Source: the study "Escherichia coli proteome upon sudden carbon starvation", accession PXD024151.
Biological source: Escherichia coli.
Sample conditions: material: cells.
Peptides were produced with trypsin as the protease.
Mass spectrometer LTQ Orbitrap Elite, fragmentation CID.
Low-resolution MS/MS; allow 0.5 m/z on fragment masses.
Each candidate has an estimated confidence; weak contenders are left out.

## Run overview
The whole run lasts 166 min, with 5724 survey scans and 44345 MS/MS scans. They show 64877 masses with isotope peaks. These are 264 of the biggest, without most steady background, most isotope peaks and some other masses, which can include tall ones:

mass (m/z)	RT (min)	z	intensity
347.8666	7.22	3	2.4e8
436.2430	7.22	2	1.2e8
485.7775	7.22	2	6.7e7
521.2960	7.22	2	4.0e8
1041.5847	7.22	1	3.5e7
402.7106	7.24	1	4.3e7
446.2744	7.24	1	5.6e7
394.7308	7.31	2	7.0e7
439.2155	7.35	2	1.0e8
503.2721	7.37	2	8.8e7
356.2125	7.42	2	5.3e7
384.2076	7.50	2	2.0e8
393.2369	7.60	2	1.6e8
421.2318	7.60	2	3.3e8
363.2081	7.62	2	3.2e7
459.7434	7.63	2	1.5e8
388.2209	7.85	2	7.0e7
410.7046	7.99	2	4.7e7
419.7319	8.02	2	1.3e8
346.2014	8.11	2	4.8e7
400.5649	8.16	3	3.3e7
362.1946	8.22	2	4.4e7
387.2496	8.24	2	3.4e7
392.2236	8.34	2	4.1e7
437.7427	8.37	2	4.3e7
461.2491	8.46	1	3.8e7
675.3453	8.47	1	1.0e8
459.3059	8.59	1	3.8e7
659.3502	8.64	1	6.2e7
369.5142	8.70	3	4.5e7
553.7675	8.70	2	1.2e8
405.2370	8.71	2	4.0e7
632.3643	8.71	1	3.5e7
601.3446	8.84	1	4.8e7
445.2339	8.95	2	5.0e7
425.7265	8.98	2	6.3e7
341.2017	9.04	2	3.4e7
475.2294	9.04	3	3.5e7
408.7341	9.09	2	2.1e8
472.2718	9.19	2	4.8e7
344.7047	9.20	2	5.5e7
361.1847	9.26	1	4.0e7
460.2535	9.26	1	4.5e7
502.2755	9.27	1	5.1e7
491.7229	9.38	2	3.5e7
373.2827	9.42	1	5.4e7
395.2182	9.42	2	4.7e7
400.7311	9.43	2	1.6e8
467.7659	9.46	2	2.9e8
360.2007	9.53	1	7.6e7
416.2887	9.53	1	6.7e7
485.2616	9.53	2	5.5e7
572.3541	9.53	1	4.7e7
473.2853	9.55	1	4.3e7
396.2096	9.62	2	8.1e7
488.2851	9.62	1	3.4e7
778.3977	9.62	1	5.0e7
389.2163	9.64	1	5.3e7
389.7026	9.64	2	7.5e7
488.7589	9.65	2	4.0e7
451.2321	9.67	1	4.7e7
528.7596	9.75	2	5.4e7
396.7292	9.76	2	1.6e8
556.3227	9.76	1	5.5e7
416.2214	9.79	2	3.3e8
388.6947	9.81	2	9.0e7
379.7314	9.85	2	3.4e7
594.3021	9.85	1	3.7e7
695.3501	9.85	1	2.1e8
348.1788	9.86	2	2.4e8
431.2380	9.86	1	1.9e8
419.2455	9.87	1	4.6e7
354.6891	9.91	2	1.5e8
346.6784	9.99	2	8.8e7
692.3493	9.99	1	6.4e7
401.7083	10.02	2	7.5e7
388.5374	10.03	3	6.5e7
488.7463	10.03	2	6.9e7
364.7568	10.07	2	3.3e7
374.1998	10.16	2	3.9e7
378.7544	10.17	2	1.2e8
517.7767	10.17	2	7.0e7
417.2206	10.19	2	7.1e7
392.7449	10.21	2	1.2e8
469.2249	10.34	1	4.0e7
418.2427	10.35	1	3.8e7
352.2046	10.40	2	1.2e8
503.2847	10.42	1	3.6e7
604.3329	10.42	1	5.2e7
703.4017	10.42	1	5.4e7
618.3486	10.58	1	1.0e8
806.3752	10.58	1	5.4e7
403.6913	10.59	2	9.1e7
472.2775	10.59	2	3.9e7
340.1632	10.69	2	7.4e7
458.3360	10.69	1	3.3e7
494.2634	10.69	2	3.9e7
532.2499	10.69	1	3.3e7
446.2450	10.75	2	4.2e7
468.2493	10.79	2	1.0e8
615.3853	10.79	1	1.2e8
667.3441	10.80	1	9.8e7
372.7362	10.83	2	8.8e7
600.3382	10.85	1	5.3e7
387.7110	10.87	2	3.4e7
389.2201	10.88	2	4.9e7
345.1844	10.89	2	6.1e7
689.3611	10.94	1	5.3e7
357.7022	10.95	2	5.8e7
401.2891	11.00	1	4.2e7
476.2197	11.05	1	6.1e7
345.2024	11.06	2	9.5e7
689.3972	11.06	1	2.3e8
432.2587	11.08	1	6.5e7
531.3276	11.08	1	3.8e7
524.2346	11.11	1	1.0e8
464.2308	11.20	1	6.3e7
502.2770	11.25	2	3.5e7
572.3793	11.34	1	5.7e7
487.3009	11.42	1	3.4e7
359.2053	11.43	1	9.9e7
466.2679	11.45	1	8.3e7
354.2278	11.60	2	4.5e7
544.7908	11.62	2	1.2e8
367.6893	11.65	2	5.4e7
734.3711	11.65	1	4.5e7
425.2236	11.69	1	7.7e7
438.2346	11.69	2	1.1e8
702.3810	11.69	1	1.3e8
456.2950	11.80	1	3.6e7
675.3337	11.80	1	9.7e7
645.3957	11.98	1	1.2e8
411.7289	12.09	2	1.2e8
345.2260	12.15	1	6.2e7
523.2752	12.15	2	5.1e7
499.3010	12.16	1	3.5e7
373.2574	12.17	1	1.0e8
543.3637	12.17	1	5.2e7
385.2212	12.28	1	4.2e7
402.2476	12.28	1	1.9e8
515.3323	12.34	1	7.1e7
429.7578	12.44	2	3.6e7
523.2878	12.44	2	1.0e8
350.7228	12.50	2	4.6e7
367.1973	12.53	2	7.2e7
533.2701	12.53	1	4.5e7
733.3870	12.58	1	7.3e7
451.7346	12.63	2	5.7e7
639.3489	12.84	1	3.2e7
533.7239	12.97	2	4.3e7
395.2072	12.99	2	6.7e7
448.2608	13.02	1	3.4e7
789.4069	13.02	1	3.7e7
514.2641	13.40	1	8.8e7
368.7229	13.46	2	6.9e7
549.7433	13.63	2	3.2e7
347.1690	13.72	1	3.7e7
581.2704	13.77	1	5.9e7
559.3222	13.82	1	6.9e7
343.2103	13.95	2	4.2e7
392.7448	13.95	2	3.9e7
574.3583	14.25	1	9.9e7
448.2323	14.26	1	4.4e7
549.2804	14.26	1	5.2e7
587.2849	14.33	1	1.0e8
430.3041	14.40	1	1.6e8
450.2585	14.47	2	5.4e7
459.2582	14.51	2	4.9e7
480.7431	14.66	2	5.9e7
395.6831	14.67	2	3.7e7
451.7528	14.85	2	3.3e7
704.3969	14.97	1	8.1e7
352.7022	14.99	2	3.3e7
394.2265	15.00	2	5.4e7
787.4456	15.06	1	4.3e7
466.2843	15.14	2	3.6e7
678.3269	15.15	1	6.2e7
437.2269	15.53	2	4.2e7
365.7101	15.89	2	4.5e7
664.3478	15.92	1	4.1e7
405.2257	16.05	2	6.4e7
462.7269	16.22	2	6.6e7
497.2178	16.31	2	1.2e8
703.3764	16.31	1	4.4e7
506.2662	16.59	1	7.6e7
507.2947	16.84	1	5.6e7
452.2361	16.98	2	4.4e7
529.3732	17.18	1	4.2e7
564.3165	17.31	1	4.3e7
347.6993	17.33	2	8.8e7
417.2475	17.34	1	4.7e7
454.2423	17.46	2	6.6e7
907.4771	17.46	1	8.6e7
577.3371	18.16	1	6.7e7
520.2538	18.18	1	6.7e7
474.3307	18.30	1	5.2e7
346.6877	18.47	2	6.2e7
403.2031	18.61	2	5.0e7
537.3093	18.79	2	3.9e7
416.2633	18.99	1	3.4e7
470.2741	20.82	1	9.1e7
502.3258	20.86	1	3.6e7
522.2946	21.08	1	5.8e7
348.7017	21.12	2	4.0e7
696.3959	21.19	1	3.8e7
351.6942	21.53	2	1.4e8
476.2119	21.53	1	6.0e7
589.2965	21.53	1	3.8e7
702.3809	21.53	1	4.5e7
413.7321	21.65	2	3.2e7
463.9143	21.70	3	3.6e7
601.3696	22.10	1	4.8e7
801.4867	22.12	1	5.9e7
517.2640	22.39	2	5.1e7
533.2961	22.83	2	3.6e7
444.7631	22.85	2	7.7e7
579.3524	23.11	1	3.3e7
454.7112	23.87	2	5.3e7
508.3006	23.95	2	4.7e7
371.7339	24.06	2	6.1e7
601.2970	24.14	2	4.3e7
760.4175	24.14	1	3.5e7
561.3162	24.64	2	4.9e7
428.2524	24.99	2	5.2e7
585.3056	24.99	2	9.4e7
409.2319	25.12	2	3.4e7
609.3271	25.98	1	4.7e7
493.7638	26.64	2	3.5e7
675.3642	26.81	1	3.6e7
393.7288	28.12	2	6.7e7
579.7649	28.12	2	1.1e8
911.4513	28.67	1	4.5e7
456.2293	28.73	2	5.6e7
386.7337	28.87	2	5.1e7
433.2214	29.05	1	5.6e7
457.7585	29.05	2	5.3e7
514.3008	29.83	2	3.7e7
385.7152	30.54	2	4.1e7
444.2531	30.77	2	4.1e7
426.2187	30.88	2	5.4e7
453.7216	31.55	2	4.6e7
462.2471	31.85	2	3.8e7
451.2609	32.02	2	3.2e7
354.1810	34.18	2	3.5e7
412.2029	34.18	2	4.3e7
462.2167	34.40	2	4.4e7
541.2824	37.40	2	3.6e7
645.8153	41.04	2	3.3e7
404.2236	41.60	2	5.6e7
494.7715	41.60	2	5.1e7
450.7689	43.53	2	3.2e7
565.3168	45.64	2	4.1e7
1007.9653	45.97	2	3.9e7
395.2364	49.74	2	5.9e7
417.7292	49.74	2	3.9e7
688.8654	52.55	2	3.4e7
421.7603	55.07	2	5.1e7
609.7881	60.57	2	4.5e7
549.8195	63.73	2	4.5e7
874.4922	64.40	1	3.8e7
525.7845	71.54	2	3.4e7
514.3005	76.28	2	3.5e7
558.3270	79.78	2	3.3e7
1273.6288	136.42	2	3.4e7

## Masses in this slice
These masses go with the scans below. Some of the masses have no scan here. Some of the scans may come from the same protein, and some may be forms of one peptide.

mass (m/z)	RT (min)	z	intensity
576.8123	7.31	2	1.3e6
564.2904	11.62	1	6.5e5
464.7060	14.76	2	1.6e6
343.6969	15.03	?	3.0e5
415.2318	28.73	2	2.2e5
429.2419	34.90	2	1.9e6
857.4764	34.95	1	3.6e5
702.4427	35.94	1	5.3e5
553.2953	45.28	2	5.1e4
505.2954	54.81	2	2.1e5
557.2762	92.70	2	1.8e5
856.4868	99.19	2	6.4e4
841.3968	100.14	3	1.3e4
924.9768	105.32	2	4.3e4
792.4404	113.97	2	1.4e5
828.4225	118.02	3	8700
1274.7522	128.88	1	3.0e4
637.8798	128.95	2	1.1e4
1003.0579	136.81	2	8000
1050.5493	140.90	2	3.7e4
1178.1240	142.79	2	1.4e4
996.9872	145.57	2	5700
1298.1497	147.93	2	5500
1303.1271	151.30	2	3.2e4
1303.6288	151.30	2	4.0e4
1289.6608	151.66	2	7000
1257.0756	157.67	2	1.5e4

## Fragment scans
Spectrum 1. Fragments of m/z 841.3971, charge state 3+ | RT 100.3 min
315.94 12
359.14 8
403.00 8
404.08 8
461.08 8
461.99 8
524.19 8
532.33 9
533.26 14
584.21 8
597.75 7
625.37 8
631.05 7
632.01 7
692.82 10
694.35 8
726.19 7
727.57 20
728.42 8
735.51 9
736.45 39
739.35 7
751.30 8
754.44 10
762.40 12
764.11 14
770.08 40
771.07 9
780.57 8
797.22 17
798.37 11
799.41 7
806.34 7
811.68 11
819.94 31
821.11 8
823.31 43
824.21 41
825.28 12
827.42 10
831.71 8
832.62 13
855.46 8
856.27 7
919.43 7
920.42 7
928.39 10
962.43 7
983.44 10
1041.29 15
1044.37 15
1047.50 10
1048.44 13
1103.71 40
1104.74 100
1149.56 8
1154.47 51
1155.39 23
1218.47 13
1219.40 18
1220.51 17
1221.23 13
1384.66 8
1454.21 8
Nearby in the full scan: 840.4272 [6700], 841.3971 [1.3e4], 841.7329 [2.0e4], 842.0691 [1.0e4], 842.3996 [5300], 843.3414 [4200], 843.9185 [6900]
Leading candidate: DVTPDATLAVADREM(+15.99)PGFGEQMR
Estimated probability: 0.75
Not ruled out: DVTPDATLAVADREMPGFGEQM(+15.99)R, probability 0.10
Localization is not certain.
Source protein: Molybdopterin adenylyltransferase (mog, P0AF04)
Interpreted peaks (top candidate):
  736.45 y20^3+
  770.08 y21^3+ or y13^2+
  806.34 y7-H2O
  819.94 y14^2+
  855.46 y15^2+
  962.43 y17^2+
  983.44 b10
  1103.71 y20^2+
  1154.47 y21^2+

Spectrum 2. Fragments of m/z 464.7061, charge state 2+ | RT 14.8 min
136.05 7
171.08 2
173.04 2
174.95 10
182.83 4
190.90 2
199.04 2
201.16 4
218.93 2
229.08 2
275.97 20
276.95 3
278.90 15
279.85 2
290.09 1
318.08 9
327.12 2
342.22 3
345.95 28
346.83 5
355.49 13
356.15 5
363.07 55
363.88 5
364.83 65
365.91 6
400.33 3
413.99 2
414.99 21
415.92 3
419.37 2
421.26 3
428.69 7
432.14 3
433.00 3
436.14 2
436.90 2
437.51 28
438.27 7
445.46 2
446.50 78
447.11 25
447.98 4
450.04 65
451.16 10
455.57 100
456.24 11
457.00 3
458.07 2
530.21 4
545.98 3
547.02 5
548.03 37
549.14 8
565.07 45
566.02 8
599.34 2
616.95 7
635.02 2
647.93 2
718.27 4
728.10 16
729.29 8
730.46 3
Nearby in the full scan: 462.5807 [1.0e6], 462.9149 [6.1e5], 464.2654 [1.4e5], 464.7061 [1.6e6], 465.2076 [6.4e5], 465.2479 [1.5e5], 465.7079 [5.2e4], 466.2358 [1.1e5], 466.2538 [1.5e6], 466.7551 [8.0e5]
Leading candidate: EAYDSSTR
Estimated probability: 0.99
Not ruled out: nothing close
Source protein: GTPase Der (der, P0A6P6)
Interpreted peaks:
  136.05 Imm-Y
  174.95 y1
  182.83 b2-H2O
  275.97 y2
  345.95 b3-H2O
  355.49 y6-H2O^2+
  363.07 y3
  364.83 y6^2+
  432.14 y4-H2O
  433.00 y4-NH3
  450.04 y4
  451.16 y4 isotope
  455.57 parent-H2O^2+
  547.02 y5-H2O
  548.03 b5-H2O or y5-NH3
  565.07 y5
  635.02 b6-H2O
  728.10 y6
  729.29 y6 isotope

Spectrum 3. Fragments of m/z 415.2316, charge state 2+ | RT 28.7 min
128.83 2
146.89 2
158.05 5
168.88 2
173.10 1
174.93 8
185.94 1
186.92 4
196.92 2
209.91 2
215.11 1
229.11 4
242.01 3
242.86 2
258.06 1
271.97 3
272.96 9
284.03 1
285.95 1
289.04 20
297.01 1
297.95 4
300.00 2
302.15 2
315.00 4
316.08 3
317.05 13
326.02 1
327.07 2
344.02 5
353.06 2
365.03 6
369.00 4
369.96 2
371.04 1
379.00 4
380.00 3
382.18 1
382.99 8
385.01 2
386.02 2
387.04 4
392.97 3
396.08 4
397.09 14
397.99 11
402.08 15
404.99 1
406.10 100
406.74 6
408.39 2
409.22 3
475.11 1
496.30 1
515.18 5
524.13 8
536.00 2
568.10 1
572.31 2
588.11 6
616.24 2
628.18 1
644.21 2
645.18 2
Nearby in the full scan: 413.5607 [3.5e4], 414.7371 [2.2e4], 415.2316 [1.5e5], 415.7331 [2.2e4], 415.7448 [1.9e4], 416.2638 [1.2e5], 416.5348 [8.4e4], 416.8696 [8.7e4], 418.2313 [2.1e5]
Leading candidate: QGELLNR
Estimated probability: 0.99
Not ruled out: nothing close
Source protein: Glutathione/L-cysteine transport system ATP-binding/permease protein CydC (cydC, P23886)
Interpreted peaks:
  174.93 y1
  271.97 y2-NH3
  289.04 y2
  297.95 b3-NH3
  315.00 b3
  402.08 y3
  406.10 parent-H2O^2+
  515.18 y4
  524.13 b5-NH3
  644.21 y5

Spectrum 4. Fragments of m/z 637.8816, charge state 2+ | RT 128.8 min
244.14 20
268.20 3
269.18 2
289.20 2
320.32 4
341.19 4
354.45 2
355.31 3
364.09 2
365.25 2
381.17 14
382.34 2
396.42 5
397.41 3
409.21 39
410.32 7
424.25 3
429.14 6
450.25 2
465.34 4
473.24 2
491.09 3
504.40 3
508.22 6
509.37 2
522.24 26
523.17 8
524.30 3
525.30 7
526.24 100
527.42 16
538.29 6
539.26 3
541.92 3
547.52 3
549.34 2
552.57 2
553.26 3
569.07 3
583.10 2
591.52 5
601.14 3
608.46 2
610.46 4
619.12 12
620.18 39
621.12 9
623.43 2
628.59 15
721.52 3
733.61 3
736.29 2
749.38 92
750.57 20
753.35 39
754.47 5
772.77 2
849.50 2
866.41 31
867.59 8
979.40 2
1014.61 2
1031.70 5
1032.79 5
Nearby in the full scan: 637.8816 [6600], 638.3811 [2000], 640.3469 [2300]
Leading candidate: (-17.03)-QALILNLPGQPK
Estimated probability: 0.99
Not ruled out: nothing close
Source protein: Molybdopterin adenylyltransferase (mog, P0AF04)
Interpreted peaks:
  244.14 y2
  268.20 a3
  381.17 a4
  409.21 b4
  410.32 b4 isotope
  429.14 y4
  508.22 y5-H2O
  509.37 y5-H2O isotope
  522.24 b5
  523.17 b5 isotope
  526.24 y5
  527.42 y5 isotope
  628.59 parent-H2O^2+
  736.29 y7-NH3
  749.38 b7
  750.57 b7 isotope
  753.35 y7
  754.47 y7 isotope
  849.50 y8-NH3
  866.41 y8
  867.59 y8 isotope

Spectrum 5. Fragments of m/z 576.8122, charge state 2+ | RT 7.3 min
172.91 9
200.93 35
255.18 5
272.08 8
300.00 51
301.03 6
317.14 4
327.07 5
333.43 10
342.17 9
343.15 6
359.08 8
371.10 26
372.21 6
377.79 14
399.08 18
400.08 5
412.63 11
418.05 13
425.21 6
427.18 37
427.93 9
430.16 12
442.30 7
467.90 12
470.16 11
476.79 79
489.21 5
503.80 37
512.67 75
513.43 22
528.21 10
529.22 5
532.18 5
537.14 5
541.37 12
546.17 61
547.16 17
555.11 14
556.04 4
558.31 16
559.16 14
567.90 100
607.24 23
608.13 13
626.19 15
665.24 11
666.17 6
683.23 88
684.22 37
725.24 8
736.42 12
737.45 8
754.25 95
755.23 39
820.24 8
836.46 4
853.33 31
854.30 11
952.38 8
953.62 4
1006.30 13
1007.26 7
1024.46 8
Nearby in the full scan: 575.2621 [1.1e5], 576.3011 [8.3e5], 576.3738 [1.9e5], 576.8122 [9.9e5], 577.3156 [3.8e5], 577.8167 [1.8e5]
Leading candidate: AEVVAHGRGEK
Estimated probability: 0.99
Not ruled out: nothing close
Source protein: Large ribosomal subunit protein bL21 (rplU, P0AG49)
Interpreted peaks:
  172.91 a2
  200.93 b2
  272.08 a3
  300.00 b3
  342.17 y6^2+
  371.10 a4
  377.79 y7^2+
  399.08 b4
  400.08 b4 isotope
  427.18 y8^2+
  470.16 b5
  476.79 y9^2+
  489.21 y4
  503.80 b10^2+
  528.21 y5-H2O
  532.18 y10-H2O^2+
  541.37 y10^2+
  546.17 y5
  547.16 y5 isotope
  567.90 parent-H2O^2+
  607.24 b6
  665.24 y6-H2O
  683.23 y6
  684.22 y6 isotope
  754.25 y7
  755.23 y7 isotope
  820.24 b8
  836.46 y8-NH3
  853.33 y8
  854.30 y8 isotope
  952.38 y9
  1006.30 b10
  1007.26 b10 isotope

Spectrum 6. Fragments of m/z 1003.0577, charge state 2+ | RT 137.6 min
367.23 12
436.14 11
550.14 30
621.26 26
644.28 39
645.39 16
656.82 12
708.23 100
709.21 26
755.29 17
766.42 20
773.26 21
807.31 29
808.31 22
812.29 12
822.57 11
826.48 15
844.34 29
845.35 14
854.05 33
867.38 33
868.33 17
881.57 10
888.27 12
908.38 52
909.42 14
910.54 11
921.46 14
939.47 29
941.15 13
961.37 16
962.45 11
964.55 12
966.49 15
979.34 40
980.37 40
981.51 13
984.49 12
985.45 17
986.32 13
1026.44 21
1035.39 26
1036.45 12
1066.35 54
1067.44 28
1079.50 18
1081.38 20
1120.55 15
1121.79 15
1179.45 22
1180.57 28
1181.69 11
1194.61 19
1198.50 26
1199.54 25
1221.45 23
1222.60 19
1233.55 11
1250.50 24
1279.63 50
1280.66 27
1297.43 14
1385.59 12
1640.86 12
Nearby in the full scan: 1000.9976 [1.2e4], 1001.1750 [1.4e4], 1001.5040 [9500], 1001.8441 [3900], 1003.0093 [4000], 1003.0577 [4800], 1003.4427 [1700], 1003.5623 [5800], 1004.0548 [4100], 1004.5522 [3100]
Leading candidate: LATLVSAVALSATVSANAM(+15.99)AK
Estimated probability: 0.99
Not ruled out: nothing close
Source protein: Ribose import binding protein RbsB (rbsB, P02925)
Interpreted peaks:
  436.14 y4
  550.14 y5
  621.26 y6
  708.23 y7
  709.21 y7 isotope
  755.29 b8
  807.31 y8
  826.48 b9
  908.38 y9
  909.42 y9 isotope
  921.46 b10-H2O
  939.47 b10
  961.37 y10-H2O
  962.45 y10-H2O isotope
  979.34 y10
  1026.44 b11
  1066.35 y11
  1067.44 y11 isotope
  1079.50 b12-H2O
  1179.45 y12
  1180.57 b13-H2O
  1181.69 b13-H2O isotope
  1198.50 b13
  1199.54 b13 isotope
  1250.50 y13
  1279.63 b14-H2O
  1280.66 b14-H2O isotope
  1640.86 b18

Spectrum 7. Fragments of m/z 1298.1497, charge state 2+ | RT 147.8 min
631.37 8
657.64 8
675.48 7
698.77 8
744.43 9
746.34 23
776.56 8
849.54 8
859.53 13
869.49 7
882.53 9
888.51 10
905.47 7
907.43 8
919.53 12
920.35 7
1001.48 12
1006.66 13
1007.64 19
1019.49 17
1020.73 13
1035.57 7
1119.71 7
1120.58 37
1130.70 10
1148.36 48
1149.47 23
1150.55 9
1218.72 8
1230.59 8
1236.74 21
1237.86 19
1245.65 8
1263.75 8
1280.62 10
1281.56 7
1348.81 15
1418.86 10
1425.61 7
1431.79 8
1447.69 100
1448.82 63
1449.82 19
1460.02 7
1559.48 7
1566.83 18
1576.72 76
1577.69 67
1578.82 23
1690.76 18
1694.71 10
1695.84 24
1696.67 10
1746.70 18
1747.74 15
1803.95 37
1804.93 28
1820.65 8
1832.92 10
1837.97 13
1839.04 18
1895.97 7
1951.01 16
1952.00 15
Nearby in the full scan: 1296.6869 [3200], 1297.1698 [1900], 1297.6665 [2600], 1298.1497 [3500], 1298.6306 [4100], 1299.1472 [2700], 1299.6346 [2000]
Leading candidate: unidentified

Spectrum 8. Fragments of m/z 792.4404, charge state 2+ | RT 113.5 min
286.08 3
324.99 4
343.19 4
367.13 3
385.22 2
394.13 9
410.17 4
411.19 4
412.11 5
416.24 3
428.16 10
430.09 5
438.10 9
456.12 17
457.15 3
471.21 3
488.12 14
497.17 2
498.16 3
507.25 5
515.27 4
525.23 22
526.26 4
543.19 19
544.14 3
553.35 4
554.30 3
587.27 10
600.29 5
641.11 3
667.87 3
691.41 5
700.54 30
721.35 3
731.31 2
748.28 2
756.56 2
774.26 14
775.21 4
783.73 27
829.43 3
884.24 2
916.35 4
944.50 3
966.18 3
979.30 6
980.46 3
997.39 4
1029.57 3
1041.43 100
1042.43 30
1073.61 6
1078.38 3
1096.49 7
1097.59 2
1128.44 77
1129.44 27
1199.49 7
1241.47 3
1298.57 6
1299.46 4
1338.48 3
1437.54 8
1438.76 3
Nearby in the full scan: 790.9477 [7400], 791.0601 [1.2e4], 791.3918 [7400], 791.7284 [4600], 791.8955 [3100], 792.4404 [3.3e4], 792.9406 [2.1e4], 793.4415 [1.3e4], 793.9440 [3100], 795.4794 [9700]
Leading candidate: ALTGLSPDEIVNQVK
Estimated probability: 0.99
Not ruled out: nothing close
Source protein: NADH-quinone oxidoreductase subunit F (nuoF, P31979)
Interpreted peaks:
  286.08 b3
  324.99 b4-H2O
  343.19 b4
  428.16 a5
  438.10 b5-H2O
  456.12 b5
  457.15 b5 isotope
  471.21 y4-NH3
  488.12 y4
  515.27 a6
  525.23 b6-H2O
  526.26 b6-H2O isotope
  543.19 b6
  544.14 b6 isotope
  587.27 y5
  700.54 y13^2+
  829.43 y7
  884.24 b9
  944.50 y8
  979.30 b10-H2O
  980.46 b10-H2O isotope
  997.39 b10
  1041.43 y9
  1042.43 y9 isotope
  1078.38 b11-H2O
  1096.49 b11
  1097.59 b11 isotope
  1128.44 y10
  1129.44 y10 isotope
  1241.47 y11
  1298.57 y12
  1299.46 y12 isotope
  1338.48 b13
  1437.54 b14

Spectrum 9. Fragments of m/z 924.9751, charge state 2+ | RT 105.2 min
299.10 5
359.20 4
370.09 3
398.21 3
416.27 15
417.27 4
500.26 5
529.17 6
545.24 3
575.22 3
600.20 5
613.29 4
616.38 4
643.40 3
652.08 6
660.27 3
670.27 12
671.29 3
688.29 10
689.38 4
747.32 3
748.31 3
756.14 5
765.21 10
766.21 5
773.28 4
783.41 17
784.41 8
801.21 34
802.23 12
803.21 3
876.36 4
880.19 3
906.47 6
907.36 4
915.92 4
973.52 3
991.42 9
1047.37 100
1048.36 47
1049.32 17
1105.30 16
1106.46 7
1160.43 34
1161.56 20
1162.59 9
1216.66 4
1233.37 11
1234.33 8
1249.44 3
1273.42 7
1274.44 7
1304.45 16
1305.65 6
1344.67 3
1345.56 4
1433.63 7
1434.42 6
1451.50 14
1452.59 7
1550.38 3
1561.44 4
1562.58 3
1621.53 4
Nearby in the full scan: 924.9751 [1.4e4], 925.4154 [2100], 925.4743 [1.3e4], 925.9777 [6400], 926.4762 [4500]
Leading candidate: VQAVFAQNDEM(+15.99)ALGALR
Estimated probability: 0.99
Not ruled out: nothing close
Source protein: Ribose import binding protein RbsB (rbsB, P02925)
Interpreted peaks:
  299.10 b3
  359.20 y3
  370.09 a4
  416.27 y4
  417.27 y4 isotope
  529.17 y5
  545.24 b5
  600.20 y6
  616.38 b6
  747.32 y7
  876.36 y8
  915.92 parent-H2O^2+
  991.42 y9
  1105.30 y10
  1106.46 y10 isotope
  1233.37 y11
  1234.33 y11 isotope
  1249.44 b11
  1304.45 y12
  1451.50 y13
  1452.59 y13 isotope
  1561.44 b15
  1562.58 b15 isotope
  1621.53 y15

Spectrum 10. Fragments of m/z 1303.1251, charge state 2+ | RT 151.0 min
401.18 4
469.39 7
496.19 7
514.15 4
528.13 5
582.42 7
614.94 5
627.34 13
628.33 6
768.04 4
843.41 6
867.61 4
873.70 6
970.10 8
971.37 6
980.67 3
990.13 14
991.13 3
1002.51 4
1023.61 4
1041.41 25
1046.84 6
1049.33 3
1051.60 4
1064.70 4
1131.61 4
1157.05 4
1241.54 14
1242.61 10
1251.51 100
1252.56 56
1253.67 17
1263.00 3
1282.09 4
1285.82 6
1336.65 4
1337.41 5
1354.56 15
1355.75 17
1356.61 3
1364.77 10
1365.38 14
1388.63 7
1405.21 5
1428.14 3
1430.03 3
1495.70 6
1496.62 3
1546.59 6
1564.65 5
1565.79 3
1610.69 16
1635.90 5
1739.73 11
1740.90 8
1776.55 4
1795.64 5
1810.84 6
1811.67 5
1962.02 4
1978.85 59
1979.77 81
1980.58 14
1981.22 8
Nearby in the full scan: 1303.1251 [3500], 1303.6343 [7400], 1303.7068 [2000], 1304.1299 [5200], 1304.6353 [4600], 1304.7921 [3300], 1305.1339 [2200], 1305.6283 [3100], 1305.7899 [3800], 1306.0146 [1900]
Leading candidate: DGEVLLPAAEDMLPIAC(+57.02)QMFAEGK
Estimated probability: 0.99
Not ruled out: nothing close
Source protein: tRNA threonylcarbamoyladenosine biosynthesis protein TsaB (tsaB, P76256)
Interpreted peaks:
  401.18 b4
  496.19 b5-H2O
  514.15 b5
  627.34 b6
  628.33 b6 isotope
  990.13 y18^2+
  1041.41 y9
  1241.54 b12
  1242.61 b12 isotope
  1251.51 y11
  1252.56 y11 isotope
  1336.65 b13-H2O
  1354.56 b13
  1364.77 y12
  1495.70 y13
  1496.62 y13 isotope
  1564.65 b15
  1565.79 b15 isotope
  1610.69 y14
  1635.90 b16
  1739.73 y15
  1740.90 y15 isotope
  1810.84 y16
  1811.67 y16 isotope
  1978.85 y18
  1979.77 y18 isotope

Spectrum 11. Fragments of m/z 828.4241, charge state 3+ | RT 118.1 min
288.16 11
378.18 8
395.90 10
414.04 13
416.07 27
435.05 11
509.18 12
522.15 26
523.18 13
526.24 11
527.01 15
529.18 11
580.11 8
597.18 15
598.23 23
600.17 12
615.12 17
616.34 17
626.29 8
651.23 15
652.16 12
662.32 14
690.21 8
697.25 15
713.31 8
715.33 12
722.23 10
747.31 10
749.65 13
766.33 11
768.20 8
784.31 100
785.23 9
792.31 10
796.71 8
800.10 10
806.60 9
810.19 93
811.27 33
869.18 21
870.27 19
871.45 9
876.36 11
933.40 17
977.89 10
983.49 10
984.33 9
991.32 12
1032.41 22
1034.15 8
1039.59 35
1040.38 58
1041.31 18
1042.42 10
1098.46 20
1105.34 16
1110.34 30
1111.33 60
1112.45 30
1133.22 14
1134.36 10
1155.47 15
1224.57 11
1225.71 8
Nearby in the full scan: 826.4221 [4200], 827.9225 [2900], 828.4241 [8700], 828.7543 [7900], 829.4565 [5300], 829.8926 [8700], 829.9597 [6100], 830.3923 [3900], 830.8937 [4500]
Compared with scan 9, the neutral mass is about 634.31 Da heavier. The peaks in common include scan 9's y4, y5, y6, y7, y8, y9 and y10.
Leading candidate: LTAHPDVQAVFAQNDEM(+15.99)ALGALR
Estimated probability: 0.99
Not ruled out: nothing close
Source protein: Ribose import binding protein RbsB (rbsB, P02925)
Interpreted peaks:
  288.16 y2
  416.07 y4
  529.18 y5
  600.17 y6
  626.29 b12^2+
  690.21 b13^2+
  747.31 y7
  869.18 b16^2+
  876.36 y8
  933.40 b9 or b17-H2O^2+
  977.89 b18^2+
  991.32 y9
  1032.41 b10
  1098.46 b21^2+
  1105.34 y10

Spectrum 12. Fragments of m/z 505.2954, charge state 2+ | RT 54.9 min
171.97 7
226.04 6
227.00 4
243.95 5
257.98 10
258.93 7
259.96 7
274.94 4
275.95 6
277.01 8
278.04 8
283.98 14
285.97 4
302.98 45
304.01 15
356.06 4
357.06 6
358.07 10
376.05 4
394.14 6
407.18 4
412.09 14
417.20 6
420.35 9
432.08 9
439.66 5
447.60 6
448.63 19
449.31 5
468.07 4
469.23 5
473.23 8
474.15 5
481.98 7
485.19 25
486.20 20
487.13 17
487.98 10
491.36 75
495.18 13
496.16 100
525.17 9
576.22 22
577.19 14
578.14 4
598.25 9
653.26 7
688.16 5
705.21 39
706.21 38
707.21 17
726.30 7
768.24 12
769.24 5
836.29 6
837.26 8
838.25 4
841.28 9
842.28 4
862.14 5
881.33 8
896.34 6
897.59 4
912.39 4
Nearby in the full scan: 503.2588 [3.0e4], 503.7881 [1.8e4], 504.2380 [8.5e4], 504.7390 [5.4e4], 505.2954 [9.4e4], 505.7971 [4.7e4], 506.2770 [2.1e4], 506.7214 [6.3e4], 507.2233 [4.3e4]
Leading candidate: QLN(+0.98)KLQHK
Estimated probability: 0.80
Not ruled out: Q(+0.98)LNKLQHK, probability 0.15
Localization is not certain.
Source protein: Ribosome-associated factor Y (yfiA, P0AD51)
Interpreted peaks (top candidate):
  283.98 y2
  357.06 b3
  394.14 y3-H2O
  412.09 y3
  432.08 b7^2+
  468.07 b4-NH3
  485.19 b4
  496.16 parent-H2O^2+
  525.17 y4
  598.25 b5
  653.26 y5
  726.30 b6
  768.24 y6
  769.24 y6 isotope
  881.33 y7

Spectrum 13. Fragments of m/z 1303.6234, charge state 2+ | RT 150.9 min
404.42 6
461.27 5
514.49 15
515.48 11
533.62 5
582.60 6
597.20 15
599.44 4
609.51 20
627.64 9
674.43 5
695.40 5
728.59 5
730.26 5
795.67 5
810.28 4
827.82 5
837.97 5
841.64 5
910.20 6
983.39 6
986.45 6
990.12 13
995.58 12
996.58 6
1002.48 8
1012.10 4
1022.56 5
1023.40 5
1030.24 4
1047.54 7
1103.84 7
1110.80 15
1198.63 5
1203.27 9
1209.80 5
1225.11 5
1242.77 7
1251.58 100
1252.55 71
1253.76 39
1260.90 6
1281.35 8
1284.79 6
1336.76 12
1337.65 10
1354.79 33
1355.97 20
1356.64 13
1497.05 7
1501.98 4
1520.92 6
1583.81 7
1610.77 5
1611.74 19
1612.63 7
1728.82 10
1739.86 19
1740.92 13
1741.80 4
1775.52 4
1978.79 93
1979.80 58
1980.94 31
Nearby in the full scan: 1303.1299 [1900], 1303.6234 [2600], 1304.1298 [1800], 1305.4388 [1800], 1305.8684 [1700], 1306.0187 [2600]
Leading candidate: DGEVLLPAAEDMLPIAC(+57.02)QMFAEGK at M+1
Estimated probability: 0.70
Not ruled out: DGEVLLPAAEDMLPIAC(+57.02)Q(+0.98)MFAEGK, probability 0.10
Either deamidation, or the instrument picked a heavier isotope.
Source protein: tRNA threonylcarbamoyladenosine biosynthesis protein TsaB (tsaB, P76256)
Interpreted peaks (top candidate):
  404.42 y4
  514.49 b5
  599.44 a6
  609.51 b6-H2O
  627.64 b6
  795.67 b8
  810.28 y7
  990.12 y18^2+
  995.58 b10
  996.58 b10 isotope
  1023.40 y9-H2O
  1110.80 b11
  1251.58 y11
  1252.55 y11 isotope
  1336.76 b13-H2O
  1337.65 b13-H2O isotope
  1354.79 b13
  1355.97 b13 isotope
  1610.77 y14
  1739.86 y15
  1740.92 y15 isotope
  1978.79 y18
  1979.80 y18 isotope

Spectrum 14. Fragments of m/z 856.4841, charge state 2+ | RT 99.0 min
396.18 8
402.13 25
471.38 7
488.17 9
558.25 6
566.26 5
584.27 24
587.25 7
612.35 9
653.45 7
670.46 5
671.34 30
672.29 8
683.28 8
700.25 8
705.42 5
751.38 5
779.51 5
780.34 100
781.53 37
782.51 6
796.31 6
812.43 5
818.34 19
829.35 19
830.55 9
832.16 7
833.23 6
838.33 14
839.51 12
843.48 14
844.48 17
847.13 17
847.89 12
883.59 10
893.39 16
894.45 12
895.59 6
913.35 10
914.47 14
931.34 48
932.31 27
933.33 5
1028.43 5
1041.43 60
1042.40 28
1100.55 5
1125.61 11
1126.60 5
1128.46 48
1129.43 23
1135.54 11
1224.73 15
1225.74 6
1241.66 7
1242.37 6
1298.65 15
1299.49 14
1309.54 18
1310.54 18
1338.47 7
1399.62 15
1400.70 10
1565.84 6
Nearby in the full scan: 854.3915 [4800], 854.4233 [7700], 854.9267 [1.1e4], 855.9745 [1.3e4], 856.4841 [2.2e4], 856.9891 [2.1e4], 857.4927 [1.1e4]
Relative to scan 8, this peptide measures about 128.09 Da heavier. Recurring here: scan 8's y4, y5, y7, y9, y10, y11 and y12. Moved by the same mass: scan 8's b5 to 584.27 (b6 here), b6 to 671.34 (b7 here), b10 to 1125.61 (b11 here), b11 to 1224.73 (b12 here).
Leading candidate: KALTGLSPDEIVNQVK
Estimated probability: 0.99
Not ruled out: nothing close
Source protein: NADH-quinone oxidoreductase subunit F (nuoF, P31979)
Interpreted peaks:
  396.18 b4-H2O
  488.17 y4
  566.26 b6-H2O
  584.27 b6
  587.25 y5
  612.35 y11-H2O^2+
  671.34 b7
  672.29 b7 isotope
  683.28 y6-NH3
  751.38 b8-NH3
  812.43 y7-NH3
  829.35 y7
  1041.43 y9
  1042.40 y9 isotope
  1125.61 b11
  1126.60 b11 isotope
  1128.46 y10
  1129.43 y10 isotope
  1224.73 b12
  1225.74 b12 isotope
  1241.66 y11
  1298.65 y12
  1299.49 y12 isotope
  1399.62 y13
  1400.70 y13 isotope

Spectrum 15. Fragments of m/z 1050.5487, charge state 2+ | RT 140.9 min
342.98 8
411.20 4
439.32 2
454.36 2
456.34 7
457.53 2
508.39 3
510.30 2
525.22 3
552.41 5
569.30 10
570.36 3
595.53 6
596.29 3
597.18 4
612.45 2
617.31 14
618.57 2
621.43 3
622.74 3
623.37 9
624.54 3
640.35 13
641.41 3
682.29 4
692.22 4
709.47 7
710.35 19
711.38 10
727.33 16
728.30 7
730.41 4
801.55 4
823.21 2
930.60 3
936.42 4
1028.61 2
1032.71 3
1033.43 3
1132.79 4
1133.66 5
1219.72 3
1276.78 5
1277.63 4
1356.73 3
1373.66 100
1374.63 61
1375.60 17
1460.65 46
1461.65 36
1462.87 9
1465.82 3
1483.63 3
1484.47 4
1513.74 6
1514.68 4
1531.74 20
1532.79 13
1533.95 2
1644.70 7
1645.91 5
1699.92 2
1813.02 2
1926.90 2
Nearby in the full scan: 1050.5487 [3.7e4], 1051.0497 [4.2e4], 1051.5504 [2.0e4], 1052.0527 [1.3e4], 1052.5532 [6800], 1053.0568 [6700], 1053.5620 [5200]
Leading candidate: DNLLLASPGSSDEALSEILR
Estimated probability: 0.99
Not ruled out: nothing close
Source protein: Glutathione/L-cysteine transport system ATP-binding/permease protein CydC (cydC, P23886)
Interpreted peaks:
  342.98 b3
  439.32 b4-NH3
  456.34 b4
  457.53 b4 isotope
  552.41 b5-NH3
  569.30 b5
  570.36 b5 isotope
  612.45 a6
  617.31 y5
  623.37 b6-NH3
  624.54 b6-NH3 isotope
  640.35 b6
  641.41 b6 isotope
  709.47 b7-H2O
  710.35 b7-NH3
  711.38 b7-NH3 isotope
  727.33 b7
  728.30 b7 isotope
  730.41 y6
  801.55 y7
  930.60 y8
  1219.72 y11
  1373.66 y13
  1374.63 y13 isotope
  1460.65 y14
  1461.65 y14 isotope
  1465.82 b15-H2O
  1483.63 b15
  1513.74 y15-H2O
  1531.74 y15
  1532.79 y15 isotope
  1644.70 y16

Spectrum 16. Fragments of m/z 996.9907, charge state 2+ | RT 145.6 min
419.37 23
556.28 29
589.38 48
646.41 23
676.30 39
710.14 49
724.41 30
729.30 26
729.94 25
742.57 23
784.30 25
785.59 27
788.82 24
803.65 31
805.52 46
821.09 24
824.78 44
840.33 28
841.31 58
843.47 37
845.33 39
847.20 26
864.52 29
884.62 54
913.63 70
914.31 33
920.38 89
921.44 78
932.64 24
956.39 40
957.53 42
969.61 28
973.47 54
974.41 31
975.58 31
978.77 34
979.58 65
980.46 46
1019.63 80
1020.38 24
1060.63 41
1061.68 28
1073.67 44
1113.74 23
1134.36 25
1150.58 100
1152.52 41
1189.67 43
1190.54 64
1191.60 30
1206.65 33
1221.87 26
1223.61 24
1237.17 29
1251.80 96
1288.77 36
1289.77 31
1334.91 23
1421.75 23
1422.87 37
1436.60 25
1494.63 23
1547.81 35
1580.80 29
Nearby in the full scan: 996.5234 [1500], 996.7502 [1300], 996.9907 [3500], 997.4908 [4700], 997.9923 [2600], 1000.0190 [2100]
Leading candidate: DVDELGLTMVDESGLMLR
Estimated probability: 0.99
Not ruled out: nothing close
Source protein: HTH-type transcriptional repressor FabR (fabR, Q7A964)
Interpreted peaks:
  419.37 y3
  589.38 y5
  676.30 y6
  724.41 b7-H2O
  742.57 b7
  805.52 y7
  843.47 b8
  920.38 y8
  1019.63 y9
  1073.67 b10
  1150.58 y10
  1251.80 y11
  1421.75 y13

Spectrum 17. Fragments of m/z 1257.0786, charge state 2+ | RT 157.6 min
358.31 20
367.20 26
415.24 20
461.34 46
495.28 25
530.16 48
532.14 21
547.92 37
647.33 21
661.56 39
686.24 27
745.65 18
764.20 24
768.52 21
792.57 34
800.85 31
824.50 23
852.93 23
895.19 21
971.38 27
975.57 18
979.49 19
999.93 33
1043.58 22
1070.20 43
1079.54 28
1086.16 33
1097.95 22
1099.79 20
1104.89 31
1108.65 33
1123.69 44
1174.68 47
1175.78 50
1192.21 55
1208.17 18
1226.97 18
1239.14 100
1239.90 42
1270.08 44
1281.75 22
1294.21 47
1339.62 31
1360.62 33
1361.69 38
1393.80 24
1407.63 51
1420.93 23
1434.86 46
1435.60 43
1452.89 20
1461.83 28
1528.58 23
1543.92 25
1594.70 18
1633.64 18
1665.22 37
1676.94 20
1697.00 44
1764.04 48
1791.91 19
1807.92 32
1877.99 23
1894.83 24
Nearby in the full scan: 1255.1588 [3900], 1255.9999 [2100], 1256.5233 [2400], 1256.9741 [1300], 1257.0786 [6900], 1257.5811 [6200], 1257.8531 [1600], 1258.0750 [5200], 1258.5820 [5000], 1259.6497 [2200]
Leading candidate: ASDESELESLLDATAYEALLEDE
Estimated probability: 0.30
Not ruled out: nothing close
Source protein: Glycine cleavage system H protein (gcvH, P0A6U0), if the peptide is right
Interpreted peaks:
  1043.58 b10-H2O
  1174.68 b11
  1339.62 y12
  1360.62 b13
  1452.89 y13
  1461.83 b14
  1894.83 y17

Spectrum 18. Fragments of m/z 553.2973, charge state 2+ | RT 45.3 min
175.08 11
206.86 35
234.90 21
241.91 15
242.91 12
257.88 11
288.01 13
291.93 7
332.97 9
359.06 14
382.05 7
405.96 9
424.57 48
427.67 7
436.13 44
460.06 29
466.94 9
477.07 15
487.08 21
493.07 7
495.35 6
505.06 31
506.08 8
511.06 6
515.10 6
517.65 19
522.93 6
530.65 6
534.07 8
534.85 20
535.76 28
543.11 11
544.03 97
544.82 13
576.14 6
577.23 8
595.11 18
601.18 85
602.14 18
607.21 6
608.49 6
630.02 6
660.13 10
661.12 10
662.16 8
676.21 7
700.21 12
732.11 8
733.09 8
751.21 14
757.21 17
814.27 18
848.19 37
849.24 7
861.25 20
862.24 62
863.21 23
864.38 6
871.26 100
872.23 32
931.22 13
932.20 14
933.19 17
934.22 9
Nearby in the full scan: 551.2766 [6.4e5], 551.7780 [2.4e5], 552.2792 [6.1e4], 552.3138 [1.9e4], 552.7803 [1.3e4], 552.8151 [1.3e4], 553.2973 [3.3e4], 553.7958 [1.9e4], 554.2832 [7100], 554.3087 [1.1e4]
Leading candidate: AYGGGVNQALR
Estimated probability: 0.90
Not ruled out: nothing close
Source protein: IMPACT family member YigZ (yigZ, P27862)
Interpreted peaks:
  175.08 y1
  206.86 a2
  234.90 b2
  288.01 y2
  291.93 b3
  359.06 y3
  405.96 b5
  436.13 y9^2+
  477.07 a6
  487.08 y4
  505.06 b6
  506.08 b6 isotope
  517.65 y10^2+
  544.03 parent-H2O^2+
  601.18 y5
  602.14 y5 isotope
  700.21 y6
  757.21 y7
  814.27 y8
  871.26 y9
  872.23 y9 isotope
  931.22 b10

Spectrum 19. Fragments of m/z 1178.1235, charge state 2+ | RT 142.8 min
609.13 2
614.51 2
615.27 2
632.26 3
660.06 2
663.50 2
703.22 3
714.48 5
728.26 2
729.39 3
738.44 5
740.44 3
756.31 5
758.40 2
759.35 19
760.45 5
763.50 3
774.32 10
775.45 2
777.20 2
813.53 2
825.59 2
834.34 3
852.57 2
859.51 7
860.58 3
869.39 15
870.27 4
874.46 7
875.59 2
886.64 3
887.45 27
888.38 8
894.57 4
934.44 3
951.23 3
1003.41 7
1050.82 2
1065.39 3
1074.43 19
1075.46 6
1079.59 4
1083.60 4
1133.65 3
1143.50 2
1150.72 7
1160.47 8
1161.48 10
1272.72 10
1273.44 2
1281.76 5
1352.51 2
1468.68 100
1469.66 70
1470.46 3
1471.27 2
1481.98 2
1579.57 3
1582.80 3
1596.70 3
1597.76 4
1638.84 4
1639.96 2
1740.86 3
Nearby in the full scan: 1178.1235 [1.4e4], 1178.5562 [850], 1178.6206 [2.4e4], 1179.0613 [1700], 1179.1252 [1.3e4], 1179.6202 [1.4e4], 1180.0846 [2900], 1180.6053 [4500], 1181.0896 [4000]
Leading candidate: LLMEETGIPVVVAEDPLTCVAR
Estimated probability: 0.90
Not ruled out: nothing close
Source protein: Cell shape-determining protein MreB (mreB, P0A9X4)
Interpreted peaks:
  756.31 b7-H2O
  759.35 y7
  760.45 y7 isotope
  774.32 b7
  775.45 b7 isotope
  859.51 a8
  869.39 b8-H2O
  870.27 b8-H2O isotope
  874.46 y8
  875.59 y8 isotope
  887.45 b8
  888.38 b8 isotope
  1003.41 y9
  1074.43 y10
  1075.46 y10 isotope
  1083.60 b10
  1272.72 y12
  1281.76 b12
  1468.68 y14
  1469.66 y14 isotope
  1596.70 b15
  1597.76 b15 isotope
  1638.84 y16
  1639.96 y16 isotope

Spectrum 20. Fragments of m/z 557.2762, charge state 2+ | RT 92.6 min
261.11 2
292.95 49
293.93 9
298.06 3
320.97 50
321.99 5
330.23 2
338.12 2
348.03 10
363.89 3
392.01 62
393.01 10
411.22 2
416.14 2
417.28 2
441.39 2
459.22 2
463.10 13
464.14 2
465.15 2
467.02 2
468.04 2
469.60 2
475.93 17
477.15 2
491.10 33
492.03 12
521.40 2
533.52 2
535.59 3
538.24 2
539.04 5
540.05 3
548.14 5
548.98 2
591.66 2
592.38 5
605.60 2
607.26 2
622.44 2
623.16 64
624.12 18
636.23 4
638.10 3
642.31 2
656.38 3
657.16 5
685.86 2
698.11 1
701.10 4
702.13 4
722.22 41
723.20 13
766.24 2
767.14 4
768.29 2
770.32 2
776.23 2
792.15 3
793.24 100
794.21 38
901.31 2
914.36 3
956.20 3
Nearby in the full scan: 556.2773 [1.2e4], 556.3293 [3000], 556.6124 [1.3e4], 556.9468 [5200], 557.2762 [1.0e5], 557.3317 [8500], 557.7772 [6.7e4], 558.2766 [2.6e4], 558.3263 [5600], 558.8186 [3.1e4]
Leading candidate: (+26.02)-MYAVFQSGGK
Estimated probability: 0.80
Not ruled out: nothing close
Source protein: Large ribosomal subunit protein bL21 (rplU, P0AG49), if the peptide is right
Interpreted peaks:
  261.11 y3
  292.95 a2
  320.97 b2
  348.03 y4
  392.01 b3
  393.01 b3 isotope
  463.10 a4
  475.93 y5
  491.10 b4
  492.03 b4 isotope
  548.14 parent-H2O^2+
  623.16 y6
  624.12 y6 isotope
  638.10 b5
  722.22 y7
  723.20 y7 isotope
  766.24 b6
  793.24 y8
  794.21 y8 isotope

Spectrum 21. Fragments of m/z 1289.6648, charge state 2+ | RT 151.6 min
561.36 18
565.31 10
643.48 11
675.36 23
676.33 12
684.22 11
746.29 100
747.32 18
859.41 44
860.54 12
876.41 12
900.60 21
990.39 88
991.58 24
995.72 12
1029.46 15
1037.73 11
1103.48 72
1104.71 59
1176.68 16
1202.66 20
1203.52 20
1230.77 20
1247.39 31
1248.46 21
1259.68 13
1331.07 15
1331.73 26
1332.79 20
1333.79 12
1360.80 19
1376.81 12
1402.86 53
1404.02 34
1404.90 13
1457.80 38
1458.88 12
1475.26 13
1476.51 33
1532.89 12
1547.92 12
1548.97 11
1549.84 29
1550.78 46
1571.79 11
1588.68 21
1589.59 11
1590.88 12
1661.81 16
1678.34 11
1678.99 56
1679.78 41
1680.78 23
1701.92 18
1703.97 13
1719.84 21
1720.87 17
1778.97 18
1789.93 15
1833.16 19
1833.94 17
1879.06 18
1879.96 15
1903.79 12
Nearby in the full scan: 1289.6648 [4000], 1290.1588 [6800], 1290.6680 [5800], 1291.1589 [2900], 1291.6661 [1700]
Leading candidate: LDIATGETVEFAEVLMIANGEEVK
Estimated probability: 0.90
Not ruled out: nothing close
Source protein: Large ribosomal subunit protein bL21 (rplU, P0AG49)
Interpreted peaks:
  561.36 y5
  675.36 y6
  676.33 y6 isotope
  746.29 y7
  747.32 y7 isotope
  859.41 y8
  860.54 y8 isotope
  900.60 b9
  990.39 y9
  991.58 y9 isotope
  1029.46 b10
  1103.48 y10
  1176.68 b11
  1202.66 y11
  1247.39 b12
  1248.46 b12 isotope
  1331.73 y12
  1332.79 y12 isotope
  1376.81 b13
  1402.86 y13
  1404.02 y13 isotope
  1457.80 b14-H2O
  1458.88 b14-H2O isotope
  1549.84 y14
  1588.68 b15
  1589.59 b15 isotope
  1661.81 y15-NH3
  1678.99 y15
  1701.92 b16-H2O
  1719.84 b16
  1720.87 b16 isotope
  1879.06 y17
  1879.96 y17 isotope
  1903.79 b18

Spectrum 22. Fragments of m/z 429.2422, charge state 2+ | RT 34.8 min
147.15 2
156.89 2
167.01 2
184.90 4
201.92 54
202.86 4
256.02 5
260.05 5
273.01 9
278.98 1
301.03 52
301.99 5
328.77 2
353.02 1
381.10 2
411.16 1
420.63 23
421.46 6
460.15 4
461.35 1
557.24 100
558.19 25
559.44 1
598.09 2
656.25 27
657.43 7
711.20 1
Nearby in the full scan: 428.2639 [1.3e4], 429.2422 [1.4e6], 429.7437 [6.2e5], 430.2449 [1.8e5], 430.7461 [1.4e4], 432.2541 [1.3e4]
Leading candidate: SNVPAELK
Estimated probability: 0.99
Not ruled out: nothing close
Source protein: Glycine cleavage system H protein (gcvH, P0A6U0)
Interpreted peaks:
  184.90 b2-NH3
  201.92 b2
  260.05 y2
  273.01 a3
  301.03 b3
  328.77 y6^2+
  381.10 b4-NH3
  460.15 y4
  557.24 y5
  558.19 y5 isotope
  656.25 y6
  657.43 y6 isotope
  711.20 b7

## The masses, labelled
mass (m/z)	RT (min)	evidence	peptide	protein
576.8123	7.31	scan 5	AEVVAHGRGEK	rplU
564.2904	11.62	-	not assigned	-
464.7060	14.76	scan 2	EAYDSSTR	der
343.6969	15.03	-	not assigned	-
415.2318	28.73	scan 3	QGELLNR	cydC
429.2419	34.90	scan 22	SNVPAELK	gcvH
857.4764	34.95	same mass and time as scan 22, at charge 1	SNVPAELK	gcvH
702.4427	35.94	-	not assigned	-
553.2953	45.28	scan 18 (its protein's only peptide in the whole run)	AYGGGVNQALR	yigZ (rests on one peptide)
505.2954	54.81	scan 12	QLN(+0.98)KLQHK (site uncertain)	yfiA
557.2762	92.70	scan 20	(+26.02)-MYAVFQSGGK (uncertain)	rplU, if the peptide is right
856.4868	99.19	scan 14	KALTGLSPDEIVNQVK	nuoF
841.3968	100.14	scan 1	DVTPDATLAVADREM(+15.99)PGFGEQMR (site uncertain)	mog
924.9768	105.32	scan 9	VQAVFAQNDEM(+15.99)ALGALR	rbsB
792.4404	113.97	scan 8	ALTGLSPDEIVNQVK	nuoF
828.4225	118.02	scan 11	LTAHPDVQAVFAQNDEM(+15.99)ALGALR	rbsB
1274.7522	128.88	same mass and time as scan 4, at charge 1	(-17.03)-QALILNLPGQPK	mog
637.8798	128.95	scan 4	(-17.03)-QALILNLPGQPK	mog
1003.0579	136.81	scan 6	LATLVSAVALSATVSANAM(+15.99)AK	rbsB
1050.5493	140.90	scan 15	DNLLLASPGSSDEALSEILR	cydC
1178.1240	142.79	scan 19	LLMEETGIPVVVAEDPLTCVAR	mreB
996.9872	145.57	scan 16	DVDELGLTMVDESGLMLR	fabR
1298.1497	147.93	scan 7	not assigned	-
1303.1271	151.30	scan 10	DGEVLLPAAEDMLPIAC(+57.02)QMFAEGK	tsaB
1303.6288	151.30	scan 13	DGEVLLPAAEDMLPIAC(+57.02)QMFAEGK at M+1 (uncertain)	tsaB
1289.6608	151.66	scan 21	LDIATGETVEFAEVLMIANGEEVK	rplU
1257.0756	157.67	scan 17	ASDESELESLLDATAYEALLEDE (only a guess)	gcvH, if the peptide is right

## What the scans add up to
- Scans 1 and 4: 2 peptides of Molybdopterin adenylyltransferase (mog, P0AF04). These scans cover residues 82-104 and 126-137 of its 195 residues.
- Scans 3 and 15: 2 peptides of Glutathione/L-cysteine transport system ATP-binding/permease protein CydC (cydC, P23886). These scans cover residues 116-122 and 432-451 of its 573 residues.
- Scans 5 and 21: 2 peptides of Large ribosomal subunit protein bL21 (rplU, P0AG49). These scans cover residues 25-48 and 61-71 of its 103 residues. Scan 20 may belong here too.
- Scans 6, 9 and 11: 3 peptides of Ribose import binding protein RbsB (rbsB, P02925). These scans cover residues 6-26 and 202-224 of its 296 residues.
- Scans 8 and 14: 2 peptides of NADH-quinone oxidoreductase subunit F (nuoF, P31979). These scans cover residues 40-55 of its 445 residues.